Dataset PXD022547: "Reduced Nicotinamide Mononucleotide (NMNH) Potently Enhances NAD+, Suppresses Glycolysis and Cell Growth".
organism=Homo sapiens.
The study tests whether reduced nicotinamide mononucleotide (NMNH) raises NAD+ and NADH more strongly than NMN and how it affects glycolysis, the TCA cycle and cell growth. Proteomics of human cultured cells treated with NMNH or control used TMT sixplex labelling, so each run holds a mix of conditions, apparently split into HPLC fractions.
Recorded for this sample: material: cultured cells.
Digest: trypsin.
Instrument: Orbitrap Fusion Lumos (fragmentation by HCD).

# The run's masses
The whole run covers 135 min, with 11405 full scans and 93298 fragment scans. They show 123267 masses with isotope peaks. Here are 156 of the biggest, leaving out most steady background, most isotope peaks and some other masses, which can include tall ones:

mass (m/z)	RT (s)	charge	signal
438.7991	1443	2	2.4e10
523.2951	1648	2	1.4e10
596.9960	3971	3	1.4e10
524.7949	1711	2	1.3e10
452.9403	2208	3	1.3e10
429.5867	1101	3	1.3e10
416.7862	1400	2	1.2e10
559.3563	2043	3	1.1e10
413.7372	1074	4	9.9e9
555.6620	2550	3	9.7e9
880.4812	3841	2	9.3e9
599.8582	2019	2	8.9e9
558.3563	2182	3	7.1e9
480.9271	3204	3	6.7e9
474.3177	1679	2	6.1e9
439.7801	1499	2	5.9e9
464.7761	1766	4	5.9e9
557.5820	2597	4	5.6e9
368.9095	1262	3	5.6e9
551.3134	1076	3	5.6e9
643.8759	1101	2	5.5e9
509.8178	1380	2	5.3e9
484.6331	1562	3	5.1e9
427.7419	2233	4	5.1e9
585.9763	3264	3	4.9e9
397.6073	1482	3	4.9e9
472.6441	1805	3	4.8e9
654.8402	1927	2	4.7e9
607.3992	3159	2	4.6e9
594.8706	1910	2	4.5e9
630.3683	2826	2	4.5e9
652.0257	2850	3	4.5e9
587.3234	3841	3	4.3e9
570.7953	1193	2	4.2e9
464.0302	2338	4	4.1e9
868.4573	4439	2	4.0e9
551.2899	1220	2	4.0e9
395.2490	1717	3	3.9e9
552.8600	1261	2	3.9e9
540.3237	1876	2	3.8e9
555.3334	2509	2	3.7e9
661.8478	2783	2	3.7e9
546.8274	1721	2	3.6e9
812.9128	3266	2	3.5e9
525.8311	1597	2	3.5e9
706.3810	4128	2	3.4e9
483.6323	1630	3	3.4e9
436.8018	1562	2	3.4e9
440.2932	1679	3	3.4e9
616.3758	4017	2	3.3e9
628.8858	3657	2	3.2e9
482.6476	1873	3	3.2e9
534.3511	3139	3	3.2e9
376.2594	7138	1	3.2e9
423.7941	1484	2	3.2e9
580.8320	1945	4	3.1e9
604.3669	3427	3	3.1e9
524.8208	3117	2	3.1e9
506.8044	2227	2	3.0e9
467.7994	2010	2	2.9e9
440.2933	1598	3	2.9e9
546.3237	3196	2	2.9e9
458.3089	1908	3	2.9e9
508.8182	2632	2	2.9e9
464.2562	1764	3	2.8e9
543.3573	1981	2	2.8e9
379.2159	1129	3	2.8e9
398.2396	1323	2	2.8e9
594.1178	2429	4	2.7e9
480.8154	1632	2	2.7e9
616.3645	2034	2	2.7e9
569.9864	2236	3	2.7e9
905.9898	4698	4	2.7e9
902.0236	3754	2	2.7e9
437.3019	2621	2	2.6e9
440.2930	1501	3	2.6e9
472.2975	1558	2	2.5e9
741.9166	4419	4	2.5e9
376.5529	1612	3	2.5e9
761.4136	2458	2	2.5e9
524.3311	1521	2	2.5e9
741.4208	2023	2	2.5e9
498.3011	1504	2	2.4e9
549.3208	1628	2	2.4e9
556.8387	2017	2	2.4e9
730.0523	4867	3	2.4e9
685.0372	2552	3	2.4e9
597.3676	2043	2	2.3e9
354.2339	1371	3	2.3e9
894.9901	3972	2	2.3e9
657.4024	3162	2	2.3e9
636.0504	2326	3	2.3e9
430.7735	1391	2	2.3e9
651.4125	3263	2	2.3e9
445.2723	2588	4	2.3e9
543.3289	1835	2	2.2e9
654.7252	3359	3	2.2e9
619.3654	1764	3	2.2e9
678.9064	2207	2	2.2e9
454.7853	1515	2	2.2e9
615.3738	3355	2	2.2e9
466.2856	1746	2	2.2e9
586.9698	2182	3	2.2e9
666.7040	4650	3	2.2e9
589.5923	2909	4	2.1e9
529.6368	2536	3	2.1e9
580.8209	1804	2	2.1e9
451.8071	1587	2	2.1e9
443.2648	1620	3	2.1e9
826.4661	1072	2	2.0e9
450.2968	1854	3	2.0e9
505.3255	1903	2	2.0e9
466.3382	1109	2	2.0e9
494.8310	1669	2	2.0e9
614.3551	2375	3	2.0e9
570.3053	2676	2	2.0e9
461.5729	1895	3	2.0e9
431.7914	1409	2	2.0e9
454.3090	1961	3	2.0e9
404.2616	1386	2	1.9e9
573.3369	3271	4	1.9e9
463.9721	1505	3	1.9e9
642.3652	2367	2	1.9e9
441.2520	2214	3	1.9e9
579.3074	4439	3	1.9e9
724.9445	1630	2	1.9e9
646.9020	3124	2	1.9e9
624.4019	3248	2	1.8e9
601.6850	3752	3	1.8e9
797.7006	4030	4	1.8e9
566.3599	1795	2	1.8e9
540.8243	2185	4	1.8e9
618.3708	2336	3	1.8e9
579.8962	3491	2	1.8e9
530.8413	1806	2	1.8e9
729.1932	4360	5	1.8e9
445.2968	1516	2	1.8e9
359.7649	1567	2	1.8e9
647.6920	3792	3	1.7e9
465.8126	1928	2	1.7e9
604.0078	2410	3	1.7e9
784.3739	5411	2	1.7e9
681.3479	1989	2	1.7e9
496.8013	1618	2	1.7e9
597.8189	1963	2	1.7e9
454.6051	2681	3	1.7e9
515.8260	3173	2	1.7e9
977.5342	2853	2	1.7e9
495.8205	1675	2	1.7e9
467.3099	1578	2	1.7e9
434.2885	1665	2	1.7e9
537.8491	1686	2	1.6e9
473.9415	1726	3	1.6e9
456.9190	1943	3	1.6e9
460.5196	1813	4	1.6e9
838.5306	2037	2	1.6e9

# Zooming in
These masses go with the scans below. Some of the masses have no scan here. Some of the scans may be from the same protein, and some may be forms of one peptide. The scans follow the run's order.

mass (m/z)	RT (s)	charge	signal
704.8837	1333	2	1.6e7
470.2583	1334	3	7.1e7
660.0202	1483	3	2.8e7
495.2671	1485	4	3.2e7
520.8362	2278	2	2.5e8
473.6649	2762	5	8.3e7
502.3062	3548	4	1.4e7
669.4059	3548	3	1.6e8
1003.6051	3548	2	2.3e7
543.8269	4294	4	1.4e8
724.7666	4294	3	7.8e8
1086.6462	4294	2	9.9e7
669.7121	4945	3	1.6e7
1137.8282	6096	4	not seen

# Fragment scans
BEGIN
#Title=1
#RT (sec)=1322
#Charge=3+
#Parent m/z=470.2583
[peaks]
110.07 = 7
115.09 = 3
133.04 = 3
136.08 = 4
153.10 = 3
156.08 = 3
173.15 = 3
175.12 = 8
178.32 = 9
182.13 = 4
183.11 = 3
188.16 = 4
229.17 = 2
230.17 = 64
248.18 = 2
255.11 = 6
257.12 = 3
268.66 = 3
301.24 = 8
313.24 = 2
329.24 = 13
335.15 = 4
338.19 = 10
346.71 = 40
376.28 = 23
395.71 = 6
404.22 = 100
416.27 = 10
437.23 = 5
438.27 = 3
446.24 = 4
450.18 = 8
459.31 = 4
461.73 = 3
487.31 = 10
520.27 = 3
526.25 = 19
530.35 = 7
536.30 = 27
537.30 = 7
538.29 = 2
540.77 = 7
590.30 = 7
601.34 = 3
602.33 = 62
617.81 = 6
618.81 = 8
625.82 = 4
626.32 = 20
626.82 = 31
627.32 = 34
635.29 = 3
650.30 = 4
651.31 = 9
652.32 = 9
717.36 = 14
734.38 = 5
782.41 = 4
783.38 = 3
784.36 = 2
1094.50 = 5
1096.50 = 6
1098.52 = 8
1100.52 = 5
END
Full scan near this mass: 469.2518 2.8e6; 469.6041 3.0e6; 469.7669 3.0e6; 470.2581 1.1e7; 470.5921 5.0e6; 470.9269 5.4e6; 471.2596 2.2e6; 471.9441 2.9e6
Putative peptide: (+229.16)-VSADDRC(+57.02)K(+229.16) (confidence 99%)
From: Cleavage and polyadenylation specificity factor subunit 6 (CPSF6, Q16630)
Peak identities:
404.22	y(4)^2
230.17	cleaved tag
602.33	b(4)
346.71	y(3)^2
536.30	y(2)
376.28	y(1)
717.36	b(5)
329.24	b(1)
416.27	b(2)
338.19	y(3)-NH3^2
487.31	b(3)
301.24	a(1)
540.77	y(7)^2
395.71	y(4)-NH3^2
437.23	b(6)^2
459.31	a(3)
133.04	imm(C(cam))
268.66	y(2)^2
461.73	y(5)^2

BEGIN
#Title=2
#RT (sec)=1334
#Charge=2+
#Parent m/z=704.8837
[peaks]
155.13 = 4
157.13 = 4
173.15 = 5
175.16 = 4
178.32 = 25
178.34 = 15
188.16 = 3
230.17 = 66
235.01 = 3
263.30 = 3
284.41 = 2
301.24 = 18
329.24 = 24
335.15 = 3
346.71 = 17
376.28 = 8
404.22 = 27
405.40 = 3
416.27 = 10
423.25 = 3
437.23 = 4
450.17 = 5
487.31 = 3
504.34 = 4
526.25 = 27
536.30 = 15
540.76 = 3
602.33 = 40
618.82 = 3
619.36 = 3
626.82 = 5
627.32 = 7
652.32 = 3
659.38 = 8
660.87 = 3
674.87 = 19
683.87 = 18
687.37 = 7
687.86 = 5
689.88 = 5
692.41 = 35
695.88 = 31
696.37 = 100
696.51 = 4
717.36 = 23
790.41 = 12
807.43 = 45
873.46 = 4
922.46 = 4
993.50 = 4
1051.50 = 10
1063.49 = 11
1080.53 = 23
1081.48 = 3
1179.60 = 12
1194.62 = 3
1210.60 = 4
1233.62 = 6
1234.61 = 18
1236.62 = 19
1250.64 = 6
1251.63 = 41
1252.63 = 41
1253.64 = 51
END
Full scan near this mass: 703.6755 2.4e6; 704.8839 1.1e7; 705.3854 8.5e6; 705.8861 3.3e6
The same neutral mass as scan 1, at another charge and at about the same time. Recurring here: scan 1's b(3), b(4), b(5), b(6)^2, y(1), y(2), y(4)^2 and y(7)^2.
Putative peptide: (+229.16)-VSADDRC(+57.02)K(+229.16) (confidence 99%)
From: Cleavage and polyadenylation specificity factor subunit 6 (CPSF6, Q16630)
Peak identities:
696.37	precursor-NH3^2
230.17	cleaved tag
807.43	y(4)
602.33	b(4)
692.41	y(3)
695.88	precursor-H2O^2
404.22	y(4)^2
329.24	b(1)
1080.53	y(7)
717.36	b(5)
301.24	a(1)
536.30	y(2)
790.41	y(4)-NH3
1063.49	y(7)-NH3
416.27	b(2)
376.28	y(1)
873.46	b(6)
993.50	y(6)
922.46	y(5)
437.23	b(6)^2
487.31	b(3)
540.76	y(7)^2

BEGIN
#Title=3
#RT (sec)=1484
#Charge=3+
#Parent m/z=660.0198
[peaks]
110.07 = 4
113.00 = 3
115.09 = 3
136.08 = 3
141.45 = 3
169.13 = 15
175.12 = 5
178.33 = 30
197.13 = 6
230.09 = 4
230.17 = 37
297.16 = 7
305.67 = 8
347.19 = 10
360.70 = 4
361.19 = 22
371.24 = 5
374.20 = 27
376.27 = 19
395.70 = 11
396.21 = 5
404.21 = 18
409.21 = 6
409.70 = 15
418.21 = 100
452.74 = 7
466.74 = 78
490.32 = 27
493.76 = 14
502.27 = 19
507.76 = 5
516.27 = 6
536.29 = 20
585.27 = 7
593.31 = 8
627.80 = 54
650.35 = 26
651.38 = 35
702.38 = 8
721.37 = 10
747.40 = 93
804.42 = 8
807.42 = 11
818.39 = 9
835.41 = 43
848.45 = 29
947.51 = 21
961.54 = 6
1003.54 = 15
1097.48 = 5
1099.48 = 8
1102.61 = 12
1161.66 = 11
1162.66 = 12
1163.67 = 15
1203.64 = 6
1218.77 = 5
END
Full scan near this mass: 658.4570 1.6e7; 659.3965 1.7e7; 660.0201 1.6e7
Putative peptide: RELHGQNPVVTPC(+57.02)NK(+229.16) (confidence 99%)
From: Cleavage and polyadenylation specificity factor subunit 6 (CPSF6, Q16630)
Peak identities:
418.21	b(7)^2
747.40	y(4)
466.74	b(8)^2
835.41	b(7)
230.17	cleaved tag
848.45	y(5)
490.32	y(2)
374.20	y(4)^2
650.35	y(3)
361.19	b(6)^2
947.51	y(6)
536.29	b(4)
376.27	y(1)
169.13	int PV-CO
409.70	b(7)-NH3^2
807.42	a(7)
721.37	b(6)
818.39	b(7)-NH3
593.31	b(5)
297.16	b(5)^2
516.27	b(9)^2
197.13	int PV
409.21	b(7)-H2O^2
507.76	b(9)-NH3^2
371.24	a(3)
110.07	imm(H)

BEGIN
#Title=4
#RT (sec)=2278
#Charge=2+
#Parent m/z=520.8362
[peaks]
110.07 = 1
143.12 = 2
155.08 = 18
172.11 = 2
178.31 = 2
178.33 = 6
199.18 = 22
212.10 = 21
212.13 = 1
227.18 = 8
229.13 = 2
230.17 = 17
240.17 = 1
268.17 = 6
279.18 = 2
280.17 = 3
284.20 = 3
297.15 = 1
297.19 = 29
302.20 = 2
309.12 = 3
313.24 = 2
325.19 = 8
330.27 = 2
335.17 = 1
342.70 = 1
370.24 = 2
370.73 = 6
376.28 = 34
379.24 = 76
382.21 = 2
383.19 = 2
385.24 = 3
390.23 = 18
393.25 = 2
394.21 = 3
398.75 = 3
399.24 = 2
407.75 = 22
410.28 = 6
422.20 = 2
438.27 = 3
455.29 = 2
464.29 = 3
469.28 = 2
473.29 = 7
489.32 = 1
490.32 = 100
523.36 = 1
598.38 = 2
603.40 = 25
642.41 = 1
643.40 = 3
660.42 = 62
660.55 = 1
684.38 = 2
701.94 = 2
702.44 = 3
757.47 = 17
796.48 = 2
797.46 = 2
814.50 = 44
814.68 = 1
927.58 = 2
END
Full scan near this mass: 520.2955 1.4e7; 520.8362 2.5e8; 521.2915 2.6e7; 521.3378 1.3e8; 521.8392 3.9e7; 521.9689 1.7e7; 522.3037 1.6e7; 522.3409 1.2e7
Putative peptide: ILGPGLNK(+229.16) (confidence 99%)
From: Large ribosomal subunit protein uL1 (RPL10A, P62906)
Peak identities:
490.32	y(2)
379.24	y(5)^2
660.42	y(4)
814.50	y(6)
376.28	y(1)
603.40	y(3)
407.75	y(6)^2
199.18	a(2)
212.10	int GPG
155.08	int GP
757.47	y(5)
230.17	cleaved tag
325.19	int LGPG
227.18	b(2)
473.29	y(2)-NH3
268.17	int LGP
370.73	y(5)-NH3^2
410.28	a(5)
643.40	y(4)-NH3
464.29	y(7)^2
284.20	b(3)
438.27	b(5)
399.24	y(6)-NH3^2
927.58	y(7)
382.21	int PGLN
642.41	y(4)-H2O

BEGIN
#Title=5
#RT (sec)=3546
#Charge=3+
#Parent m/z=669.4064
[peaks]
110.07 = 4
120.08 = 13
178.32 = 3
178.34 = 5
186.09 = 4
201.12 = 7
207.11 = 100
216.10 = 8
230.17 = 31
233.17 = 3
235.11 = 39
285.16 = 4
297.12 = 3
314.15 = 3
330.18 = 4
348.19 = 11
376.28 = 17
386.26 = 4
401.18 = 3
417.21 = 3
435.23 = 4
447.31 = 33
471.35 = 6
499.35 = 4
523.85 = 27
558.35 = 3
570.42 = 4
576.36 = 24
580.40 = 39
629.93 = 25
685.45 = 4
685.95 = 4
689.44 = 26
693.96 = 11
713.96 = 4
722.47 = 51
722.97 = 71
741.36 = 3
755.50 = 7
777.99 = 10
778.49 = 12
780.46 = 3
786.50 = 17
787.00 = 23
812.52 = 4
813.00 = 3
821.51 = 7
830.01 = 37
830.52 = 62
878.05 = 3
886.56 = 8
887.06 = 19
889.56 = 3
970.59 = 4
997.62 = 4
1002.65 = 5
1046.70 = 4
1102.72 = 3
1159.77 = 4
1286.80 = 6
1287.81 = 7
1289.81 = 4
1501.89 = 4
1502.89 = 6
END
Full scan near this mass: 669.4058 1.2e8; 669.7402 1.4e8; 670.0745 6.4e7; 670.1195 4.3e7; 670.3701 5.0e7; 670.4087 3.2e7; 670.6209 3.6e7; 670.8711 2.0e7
Putative peptide: SFLSQGQVLK(+229.16)LEAK(+229.16) (confidence 99%)
From: ATP synthase peripheral stalk subunit OSCP, mitochondrial (ATP5PO, P48047)
Peak identities:
207.11	a(2)
722.97	y(9)^2 isotope
830.52	y(11)^2 isotope
722.47	y(9)^2
235.11	b(2)
580.40	y(6)^2
830.01	y(11)^2
447.31	y(2)
230.17	cleaved tag
523.85	y(5)^2
689.44	y(4)
629.93	y(7)^2
576.36	y(3)
787.00	y(10)^2 isotope
786.50	y(10)^2
376.28	y(1)
120.08	imm(F)
778.49	y(10)-NH3^2 isotope
693.96	y(8)^2
348.19	b(3)
777.99	y(10)-NH3^2
886.56	y(12)^2
216.10	int SQ
821.51	y(11)-NH3^2
201.12	int LS
471.35	int LK(+229.16)
1046.70	y(5)
1159.77	y(6)
713.96	y(9)-NH3^2
685.95	y(8)-NH3^2 isotope
570.42	int VLK(+229.16)
330.18	b(3)-H2O
186.09	int QG
435.23	b(4)
285.16	int GQV
685.45	y(8)-NH3^2
401.18	int SQGQ
417.21	b(4)-H2O
558.35	y(3)-H2O
314.15	int QGQ
878.05	y(12)-NH3^2

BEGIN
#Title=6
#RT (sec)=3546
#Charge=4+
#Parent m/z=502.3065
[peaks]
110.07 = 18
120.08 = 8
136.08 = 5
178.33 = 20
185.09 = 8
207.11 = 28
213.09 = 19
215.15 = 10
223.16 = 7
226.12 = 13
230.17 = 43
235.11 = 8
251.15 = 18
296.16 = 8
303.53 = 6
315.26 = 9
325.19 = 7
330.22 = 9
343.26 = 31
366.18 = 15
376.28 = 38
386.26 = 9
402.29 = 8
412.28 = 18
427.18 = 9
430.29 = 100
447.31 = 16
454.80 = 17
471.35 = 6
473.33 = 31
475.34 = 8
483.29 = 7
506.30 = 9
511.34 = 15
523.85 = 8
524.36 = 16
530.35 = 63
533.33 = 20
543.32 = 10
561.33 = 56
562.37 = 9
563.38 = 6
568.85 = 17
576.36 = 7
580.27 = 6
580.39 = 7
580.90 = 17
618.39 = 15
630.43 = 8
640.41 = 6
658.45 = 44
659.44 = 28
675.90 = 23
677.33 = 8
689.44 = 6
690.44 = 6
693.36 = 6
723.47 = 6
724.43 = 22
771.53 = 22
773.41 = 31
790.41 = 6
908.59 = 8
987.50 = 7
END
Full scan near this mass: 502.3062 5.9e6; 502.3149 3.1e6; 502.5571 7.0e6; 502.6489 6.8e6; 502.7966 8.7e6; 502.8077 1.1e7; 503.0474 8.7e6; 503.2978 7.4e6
The same neutral mass as scan 5, at another charge and at about the same time. The peaks in common include that scan's b(2), y(1), y(2), y(3), y(4), y(5)^2 and y(6)^2.
Putative peptide: SFLSQGQVLK(+229.16)LEAK(+229.16) (confidence 99%)
From: ATP synthase peripheral stalk subunit OSCP, mitochondrial (ATP5PO, P48047)
Peak identities:
430.29	y(2)-NH3
230.17	cleaved tag
376.28	y(1)
207.11	a(2)
447.31	y(2)
523.85	y(5)^2
235.11	b(2)
120.08	imm(F)
580.39	y(6)^2
576.36	y(3)
689.44	y(4)

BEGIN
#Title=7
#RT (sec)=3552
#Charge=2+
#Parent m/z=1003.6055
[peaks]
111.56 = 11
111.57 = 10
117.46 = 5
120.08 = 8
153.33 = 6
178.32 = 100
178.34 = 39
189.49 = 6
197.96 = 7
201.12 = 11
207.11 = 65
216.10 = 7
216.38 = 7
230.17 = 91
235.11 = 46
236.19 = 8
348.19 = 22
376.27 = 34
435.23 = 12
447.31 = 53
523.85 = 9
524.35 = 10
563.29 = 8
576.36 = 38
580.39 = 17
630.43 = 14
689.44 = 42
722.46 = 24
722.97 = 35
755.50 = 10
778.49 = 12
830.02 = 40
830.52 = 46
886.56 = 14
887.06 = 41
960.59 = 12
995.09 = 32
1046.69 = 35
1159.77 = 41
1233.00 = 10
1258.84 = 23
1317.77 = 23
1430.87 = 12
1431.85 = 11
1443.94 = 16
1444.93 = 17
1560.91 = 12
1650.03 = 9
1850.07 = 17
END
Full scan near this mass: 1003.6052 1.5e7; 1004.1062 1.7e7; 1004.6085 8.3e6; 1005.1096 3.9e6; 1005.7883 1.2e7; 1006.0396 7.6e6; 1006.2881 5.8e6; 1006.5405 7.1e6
Same neutral mass as scan 6, at another charge and at about the same time. Recurring here: scan 6's b(2), y(1), y(2), y(3) and y(4).
Putative peptide: SFLSQGQVLK(+229.16)LEAK(+229.16) (confidence 99%)
From: ATP synthase peripheral stalk subunit OSCP, mitochondrial (ATP5PO, P48047)
Peak identities:
230.17	cleaved tag
207.11	a(2)
447.31	y(2)
235.11	b(2)
830.52	y(11)^2 isotope
689.44	y(4)
1159.77	y(6)
830.02	y(11)^2
576.36	y(3)
1046.69	y(5)
376.27	y(1)
995.09	precursor-NH3^2
722.46	y(9)^2
1258.84	y(7)
1317.77	b(10)
348.19	b(3)
1444.93	y(9) isotope
1443.94	y(9)
886.56	y(12)^2
1430.87	b(11)
435.23	b(4)
201.12	int LS
120.08	imm(F)
563.29	b(5)
216.10	int SQ

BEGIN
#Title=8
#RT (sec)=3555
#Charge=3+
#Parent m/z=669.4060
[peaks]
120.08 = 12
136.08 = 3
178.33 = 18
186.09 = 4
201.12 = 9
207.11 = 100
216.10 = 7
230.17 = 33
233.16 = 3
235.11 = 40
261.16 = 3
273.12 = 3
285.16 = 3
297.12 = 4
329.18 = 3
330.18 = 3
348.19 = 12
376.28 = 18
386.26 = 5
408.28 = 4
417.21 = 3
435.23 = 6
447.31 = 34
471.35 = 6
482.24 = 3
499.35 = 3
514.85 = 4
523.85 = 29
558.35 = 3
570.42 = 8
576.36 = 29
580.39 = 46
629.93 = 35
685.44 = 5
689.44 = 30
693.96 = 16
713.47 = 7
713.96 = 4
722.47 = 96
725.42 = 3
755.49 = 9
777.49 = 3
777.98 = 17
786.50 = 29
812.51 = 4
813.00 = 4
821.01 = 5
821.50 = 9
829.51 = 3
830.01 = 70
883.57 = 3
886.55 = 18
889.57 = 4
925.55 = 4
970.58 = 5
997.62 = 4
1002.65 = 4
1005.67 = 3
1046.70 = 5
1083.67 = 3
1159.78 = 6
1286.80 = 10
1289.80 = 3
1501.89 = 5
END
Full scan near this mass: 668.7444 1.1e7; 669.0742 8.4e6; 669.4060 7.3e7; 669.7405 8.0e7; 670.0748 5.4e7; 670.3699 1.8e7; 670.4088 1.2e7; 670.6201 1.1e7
The same neutral mass as scan 7, at another charge and at about the same time. The peaks in common include that scan's y(2), y(3), y(4), y(5), y(6), y(9)^2, y(11)^2 and y(12)^2.
Putative peptide: SFLSQGQVLK(+229.16)LEAK(+229.16) (confidence 99%)
From: ATP synthase peripheral stalk subunit OSCP, mitochondrial (ATP5PO, P48047)
Peak identities:
207.11	a(2)
722.47	y(9)^2
830.01	y(11)^2
580.39	y(6)^2
235.11	b(2)
629.93	y(7)^2
447.31	y(2)
230.17	cleaved tag
689.44	y(4)
576.36	y(3)
523.85	y(5)^2
786.50	y(10)^2
376.28	y(1)
886.55	y(12)^2
777.98	y(10)-NH3^2
693.96	y(8)^2
120.08	imm(F)
348.19	b(3)
201.12	int LS
821.50	y(11)-NH3^2
570.42	int VLK(+229.16)
713.47	y(9)-H2O^2
216.10	int SQ
471.35	int LK(+229.16)
435.23	b(4)
1159.78	y(6)
821.01	y(11)-H2O^2
685.44	y(8)-NH3^2
1046.70	y(5)
186.09	int QG
713.96	y(9)-NH3^2
233.16	int FL-CO
777.49	y(10)-H2O^2
285.16	int GQV
273.12	int SQG
558.35	y(3)-H2O
417.21	b(4)-H2O
261.16	int FL
330.18	b(3)-H2O

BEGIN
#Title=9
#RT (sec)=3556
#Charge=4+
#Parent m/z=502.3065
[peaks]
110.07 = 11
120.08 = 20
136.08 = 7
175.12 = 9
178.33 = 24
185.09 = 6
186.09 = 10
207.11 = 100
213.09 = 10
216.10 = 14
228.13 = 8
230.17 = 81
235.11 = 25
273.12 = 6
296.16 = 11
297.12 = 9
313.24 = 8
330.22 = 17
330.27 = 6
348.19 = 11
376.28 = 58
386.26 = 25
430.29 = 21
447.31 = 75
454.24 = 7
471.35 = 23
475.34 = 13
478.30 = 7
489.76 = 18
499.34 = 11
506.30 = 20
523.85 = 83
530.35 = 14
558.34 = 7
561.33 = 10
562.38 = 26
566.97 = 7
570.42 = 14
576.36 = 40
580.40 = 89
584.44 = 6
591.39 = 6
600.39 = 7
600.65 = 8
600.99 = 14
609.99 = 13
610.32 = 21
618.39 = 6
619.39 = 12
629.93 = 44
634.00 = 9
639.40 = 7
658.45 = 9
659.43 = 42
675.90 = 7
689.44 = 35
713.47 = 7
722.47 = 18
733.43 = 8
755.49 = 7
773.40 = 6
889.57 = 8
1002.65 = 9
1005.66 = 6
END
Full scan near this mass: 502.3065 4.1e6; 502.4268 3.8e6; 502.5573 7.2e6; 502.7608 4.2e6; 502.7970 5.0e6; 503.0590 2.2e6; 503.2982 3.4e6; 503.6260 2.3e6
The same precursor as scan 6 and at about the same time. Shared peaks include that scan's b(2), y(1), y(2), y(3), y(4), y(5)^2 and y(6)^2.
Putative peptide: SFLSQGQVLK(+229.16)LEAK(+229.16) (confidence 99%)
From: ATP synthase peripheral stalk subunit OSCP, mitochondrial (ATP5PO, P48047)
Peak identities:
207.11	a(2)
580.40	y(6)^2
523.85	y(5)^2
230.17	cleaved tag
447.31	y(2)
376.28	y(1)
629.93	y(7)^2
576.36	y(3)
689.44	y(4)
235.11	b(2)
471.35	int LK(+229.16)
430.29	y(2)-NH3
120.08	imm(F)
722.47	y(9)^2
570.42	int VLK(+229.16)
216.10	int SQ
348.19	b(3)
186.09	int QG
228.13	int QV
558.34	y(3)-H2O
713.47	y(9)-H2O^2
600.39	int K(+229.16)LE
273.12	int SQG
584.44	int LK(+229.16)L

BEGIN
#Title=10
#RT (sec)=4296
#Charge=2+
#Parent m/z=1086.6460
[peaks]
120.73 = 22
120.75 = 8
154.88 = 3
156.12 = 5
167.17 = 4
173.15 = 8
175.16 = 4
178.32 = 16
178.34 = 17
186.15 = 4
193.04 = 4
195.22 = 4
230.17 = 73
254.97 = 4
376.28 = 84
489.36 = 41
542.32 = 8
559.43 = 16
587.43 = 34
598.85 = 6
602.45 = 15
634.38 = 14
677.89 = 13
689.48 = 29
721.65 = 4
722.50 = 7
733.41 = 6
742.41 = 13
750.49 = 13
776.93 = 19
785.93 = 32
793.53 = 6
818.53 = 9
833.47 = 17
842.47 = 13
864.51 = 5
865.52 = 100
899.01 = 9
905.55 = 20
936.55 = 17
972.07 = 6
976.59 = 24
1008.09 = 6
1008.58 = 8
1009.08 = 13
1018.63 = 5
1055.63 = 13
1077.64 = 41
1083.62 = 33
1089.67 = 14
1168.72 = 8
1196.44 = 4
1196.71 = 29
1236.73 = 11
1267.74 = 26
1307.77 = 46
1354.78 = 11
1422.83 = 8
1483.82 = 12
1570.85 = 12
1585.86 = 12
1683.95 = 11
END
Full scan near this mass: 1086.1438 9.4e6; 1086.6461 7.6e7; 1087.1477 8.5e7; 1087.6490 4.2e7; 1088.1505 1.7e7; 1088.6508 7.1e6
Putative peptide: (+229.16)-K(+229.16)YDAFLASESLIK(+229.16) (confidence 99%)
From: Large ribosomal subunit protein uL1 (RPL10A, P62906)
Peak identities:
865.52	b(3)
376.28	y(1)
230.17	cleaved tag
1307.77	y(10)
1077.64	precursor-H2O^2
489.36	y(2)
587.43	b(1)
1083.62	b(5)
785.93	b(10)^2
1196.71	b(6)
689.48	y(4)
1267.74	b(7)
976.59	y(7)
905.55	y(6)
776.93	b(10)-H2O^2
833.47	b(11)-H2O^2
936.55	b(4)
559.43	a(1)
602.45	y(3)
1089.67	y(8)
634.38	b(7)^2
1055.63	a(5)
842.47	b(11)^2
677.89	b(8)^2
750.49	b(2)
742.41	b(9)^2
1570.85	b(10)
1483.82	b(9)
1585.86	y(12)
1354.78	b(8)
1236.73	y(9)
1683.95	b(11)
899.01	b(12)^2
1168.72	a(6)
722.50	a(2)
598.85	b(6)^2
733.41	b(9)-H2O^2

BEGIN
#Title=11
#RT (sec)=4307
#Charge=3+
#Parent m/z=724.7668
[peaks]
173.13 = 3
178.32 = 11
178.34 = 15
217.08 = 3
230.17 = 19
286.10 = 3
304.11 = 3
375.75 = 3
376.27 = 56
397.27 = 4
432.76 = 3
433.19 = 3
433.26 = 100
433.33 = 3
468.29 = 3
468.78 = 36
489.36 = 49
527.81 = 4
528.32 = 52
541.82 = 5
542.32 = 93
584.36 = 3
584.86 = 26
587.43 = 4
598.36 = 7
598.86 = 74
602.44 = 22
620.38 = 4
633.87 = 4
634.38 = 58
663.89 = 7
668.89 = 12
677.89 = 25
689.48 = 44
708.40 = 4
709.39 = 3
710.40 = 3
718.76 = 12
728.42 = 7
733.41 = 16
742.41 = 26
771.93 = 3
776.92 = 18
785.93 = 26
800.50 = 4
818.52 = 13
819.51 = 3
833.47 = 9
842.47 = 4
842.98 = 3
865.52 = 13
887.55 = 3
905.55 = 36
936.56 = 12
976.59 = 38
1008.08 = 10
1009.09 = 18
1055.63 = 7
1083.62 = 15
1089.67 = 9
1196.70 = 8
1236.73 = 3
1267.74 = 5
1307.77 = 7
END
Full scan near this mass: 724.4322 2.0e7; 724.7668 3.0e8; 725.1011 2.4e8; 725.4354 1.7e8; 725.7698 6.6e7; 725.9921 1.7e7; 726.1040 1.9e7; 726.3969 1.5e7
Same neutral mass as scan 10, at another charge and at about the same time. The peaks in common include that scan's y(2), y(3), y(4), y(6), y(7), y(8), y(9) and y(10).
Putative peptide: (+229.16)-K(+229.16)YDAFLASESLIK(+229.16) (confidence 99%)
From: Large ribosomal subunit protein uL1 (RPL10A, P62906)
Peak identities:
433.26	b(3)^2
542.32	b(5)^2
598.86	b(6)^2
634.38	b(7)^2
376.27	y(1)
489.36	y(2)
689.48	y(4)
976.59	y(7)
905.55	y(6)
468.78	b(4)^2
785.93	b(10)^2
742.41	b(9)^2
677.89	b(8)^2
602.44	y(3)
230.17	cleaved tag
776.92	b(10)-H2O^2
733.41	b(9)-H2O^2
1083.62	b(5)
818.52	y(5)
865.52	b(3)
668.89	b(8)-H2O^2
718.76	precursor-H2O^3
936.56	b(4)
833.47	b(11)-H2O^2
1089.67	y(8)
1196.70	b(6)
1055.63	a(5)
1307.77	y(10)
1267.74	b(7)
842.47	b(11)^2
587.43	b(1)
375.75	b(2)^2
286.10	int SES-H2O
887.55	y(6)-H2O
217.08	int SE
1236.73	y(9)
304.11	int SES

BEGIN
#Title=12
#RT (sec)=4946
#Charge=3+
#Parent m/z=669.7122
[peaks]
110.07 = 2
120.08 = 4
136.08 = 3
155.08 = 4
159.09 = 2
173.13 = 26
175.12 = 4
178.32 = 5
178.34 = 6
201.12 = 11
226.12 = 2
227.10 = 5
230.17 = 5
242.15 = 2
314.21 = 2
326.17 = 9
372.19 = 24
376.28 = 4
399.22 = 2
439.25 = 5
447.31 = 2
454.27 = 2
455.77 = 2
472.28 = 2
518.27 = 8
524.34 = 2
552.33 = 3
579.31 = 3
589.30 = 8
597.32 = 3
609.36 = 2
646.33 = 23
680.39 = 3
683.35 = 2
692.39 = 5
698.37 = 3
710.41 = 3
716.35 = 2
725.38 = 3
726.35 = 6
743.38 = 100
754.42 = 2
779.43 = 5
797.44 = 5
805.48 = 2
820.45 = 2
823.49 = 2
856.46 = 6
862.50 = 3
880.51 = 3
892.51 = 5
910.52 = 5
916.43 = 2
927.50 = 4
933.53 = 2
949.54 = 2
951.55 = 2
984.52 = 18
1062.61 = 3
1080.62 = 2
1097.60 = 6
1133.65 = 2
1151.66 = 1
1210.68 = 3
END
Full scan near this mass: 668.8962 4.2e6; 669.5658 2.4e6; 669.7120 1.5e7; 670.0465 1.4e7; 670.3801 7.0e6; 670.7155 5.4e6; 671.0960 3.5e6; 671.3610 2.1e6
Putative peptide: (+229.16)-GLVQNIDQLYSGGGK(+229.16) (confidence 60%) / none of these (confidence 40%)
From: A disintegrin and metalloproteinase with thrombospondin motifs 5 (ADAMTS5, Q9UNA0), if the peptide is right
Peak identities:
1097.60	b(8)
779.43	y(6)-H2O
892.51	y(7)-H2O
230.17	cleaved tag
797.44	y(6)
910.52	y(7)
376.28	y(1)
136.08	imm(Y)
1210.68	b(9)
399.22	y(6)^2
455.77	y(7)^2
951.55	b(7)-H2O

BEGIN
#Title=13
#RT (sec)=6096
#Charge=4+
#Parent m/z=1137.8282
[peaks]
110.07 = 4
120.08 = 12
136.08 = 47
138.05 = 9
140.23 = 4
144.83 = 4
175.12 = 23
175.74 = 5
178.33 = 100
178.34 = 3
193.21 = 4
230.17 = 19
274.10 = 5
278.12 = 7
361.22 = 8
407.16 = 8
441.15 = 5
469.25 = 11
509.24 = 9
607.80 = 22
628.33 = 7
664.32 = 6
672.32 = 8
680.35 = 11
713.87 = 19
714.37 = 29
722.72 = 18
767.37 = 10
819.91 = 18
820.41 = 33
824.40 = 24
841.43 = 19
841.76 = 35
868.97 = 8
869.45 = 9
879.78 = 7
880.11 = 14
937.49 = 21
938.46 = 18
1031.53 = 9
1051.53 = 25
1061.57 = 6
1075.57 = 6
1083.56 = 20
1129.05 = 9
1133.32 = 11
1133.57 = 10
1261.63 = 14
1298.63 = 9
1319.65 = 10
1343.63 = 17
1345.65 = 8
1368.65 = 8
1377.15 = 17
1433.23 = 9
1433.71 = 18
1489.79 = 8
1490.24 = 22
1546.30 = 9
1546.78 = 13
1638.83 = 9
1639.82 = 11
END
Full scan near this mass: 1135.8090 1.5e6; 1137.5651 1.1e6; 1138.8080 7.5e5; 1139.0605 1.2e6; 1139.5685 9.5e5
Putative peptide: (+229.16)-SFSESGINYEIIIIDDGSPDGTRDVAEQLEK(+229.16)IYGSDR isolated at M+1 (confidence 90%)
From: Dolichol-phosphate mannosyltransferase subunit 1 (DPM1, O60762)
Peak identities:
136.08	imm(Y)
841.76	y(21)^3 isotope
1051.53	b(8)
824.40	b(6)
175.12	y(1)
937.49	b(7)
1083.56	y(17)^2
841.43	y(21)^3
230.17	cleaved tag
722.72	y(17)^3
1343.63	b(10)
880.11	y(22)^3 isotope
1261.63	y(21)^2
120.08	imm(F)
680.35	b(4)
1133.32	precursor-NH3^4
1133.57	precursor-NH3^4 isotope
767.37	b(5)
1546.30	y(26)^2
868.97	y(13)^2
407.16	int NYE
879.78	y(22)^3

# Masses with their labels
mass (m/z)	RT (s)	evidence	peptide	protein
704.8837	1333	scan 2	(+229.16)-VSADDRC(+57.02)K(+229.16)	CPSF6
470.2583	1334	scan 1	(+229.16)-VSADDRC(+57.02)K(+229.16)	CPSF6
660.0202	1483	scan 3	RELHGQNPVVTPC(+57.02)NK(+229.16)	CPSF6
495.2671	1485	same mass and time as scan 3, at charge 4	RELHGQNPVVTPC(+57.02)NK(+229.16)	CPSF6
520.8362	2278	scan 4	ILGPGLNK(+229.16)	RPL10A
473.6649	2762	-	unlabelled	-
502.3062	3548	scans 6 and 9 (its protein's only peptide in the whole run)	SFLSQGQVLK(+229.16)LEAK(+229.16)	ATP5PO (rests on one peptide)
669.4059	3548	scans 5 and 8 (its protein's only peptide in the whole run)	SFLSQGQVLK(+229.16)LEAK(+229.16)	ATP5PO (rests on one peptide)
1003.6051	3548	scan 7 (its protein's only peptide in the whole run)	SFLSQGQVLK(+229.16)LEAK(+229.16)	ATP5PO (rests on one peptide)
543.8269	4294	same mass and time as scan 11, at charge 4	(+229.16)-K(+229.16)YDAFLASESLIK(+229.16)	RPL10A
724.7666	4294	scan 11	(+229.16)-K(+229.16)YDAFLASESLIK(+229.16)	RPL10A
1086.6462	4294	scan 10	(+229.16)-K(+229.16)YDAFLASESLIK(+229.16)	RPL10A
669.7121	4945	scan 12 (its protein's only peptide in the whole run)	(+229.16)-GLVQNIDQLYSGGGK(+229.16) (uncertain)	ADAMTS5, if the peptide is right (rests on one peptide)
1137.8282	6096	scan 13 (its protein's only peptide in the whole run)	(+229.16)-SFSESGINYEIIIIDDGSPDGTRDVAEQLEK(+229.16)IYGSDR isolated at M+1	DPM1 (rests on one peptide)

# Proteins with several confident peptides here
- Scans 1, 2 and 3: 2 peptides of Cleavage and polyadenylation specificity factor subunit 6 (CPSF6, Q16630). These scans cover residues 147-161 and 460-467 of its 551 residues.
- Scans 4, 10 and 11: 2 peptides of Large ribosomal subunit protein uL1 (RPL10A, P62906). These scans cover residues 106-118 and 123-130 of its 217 residues.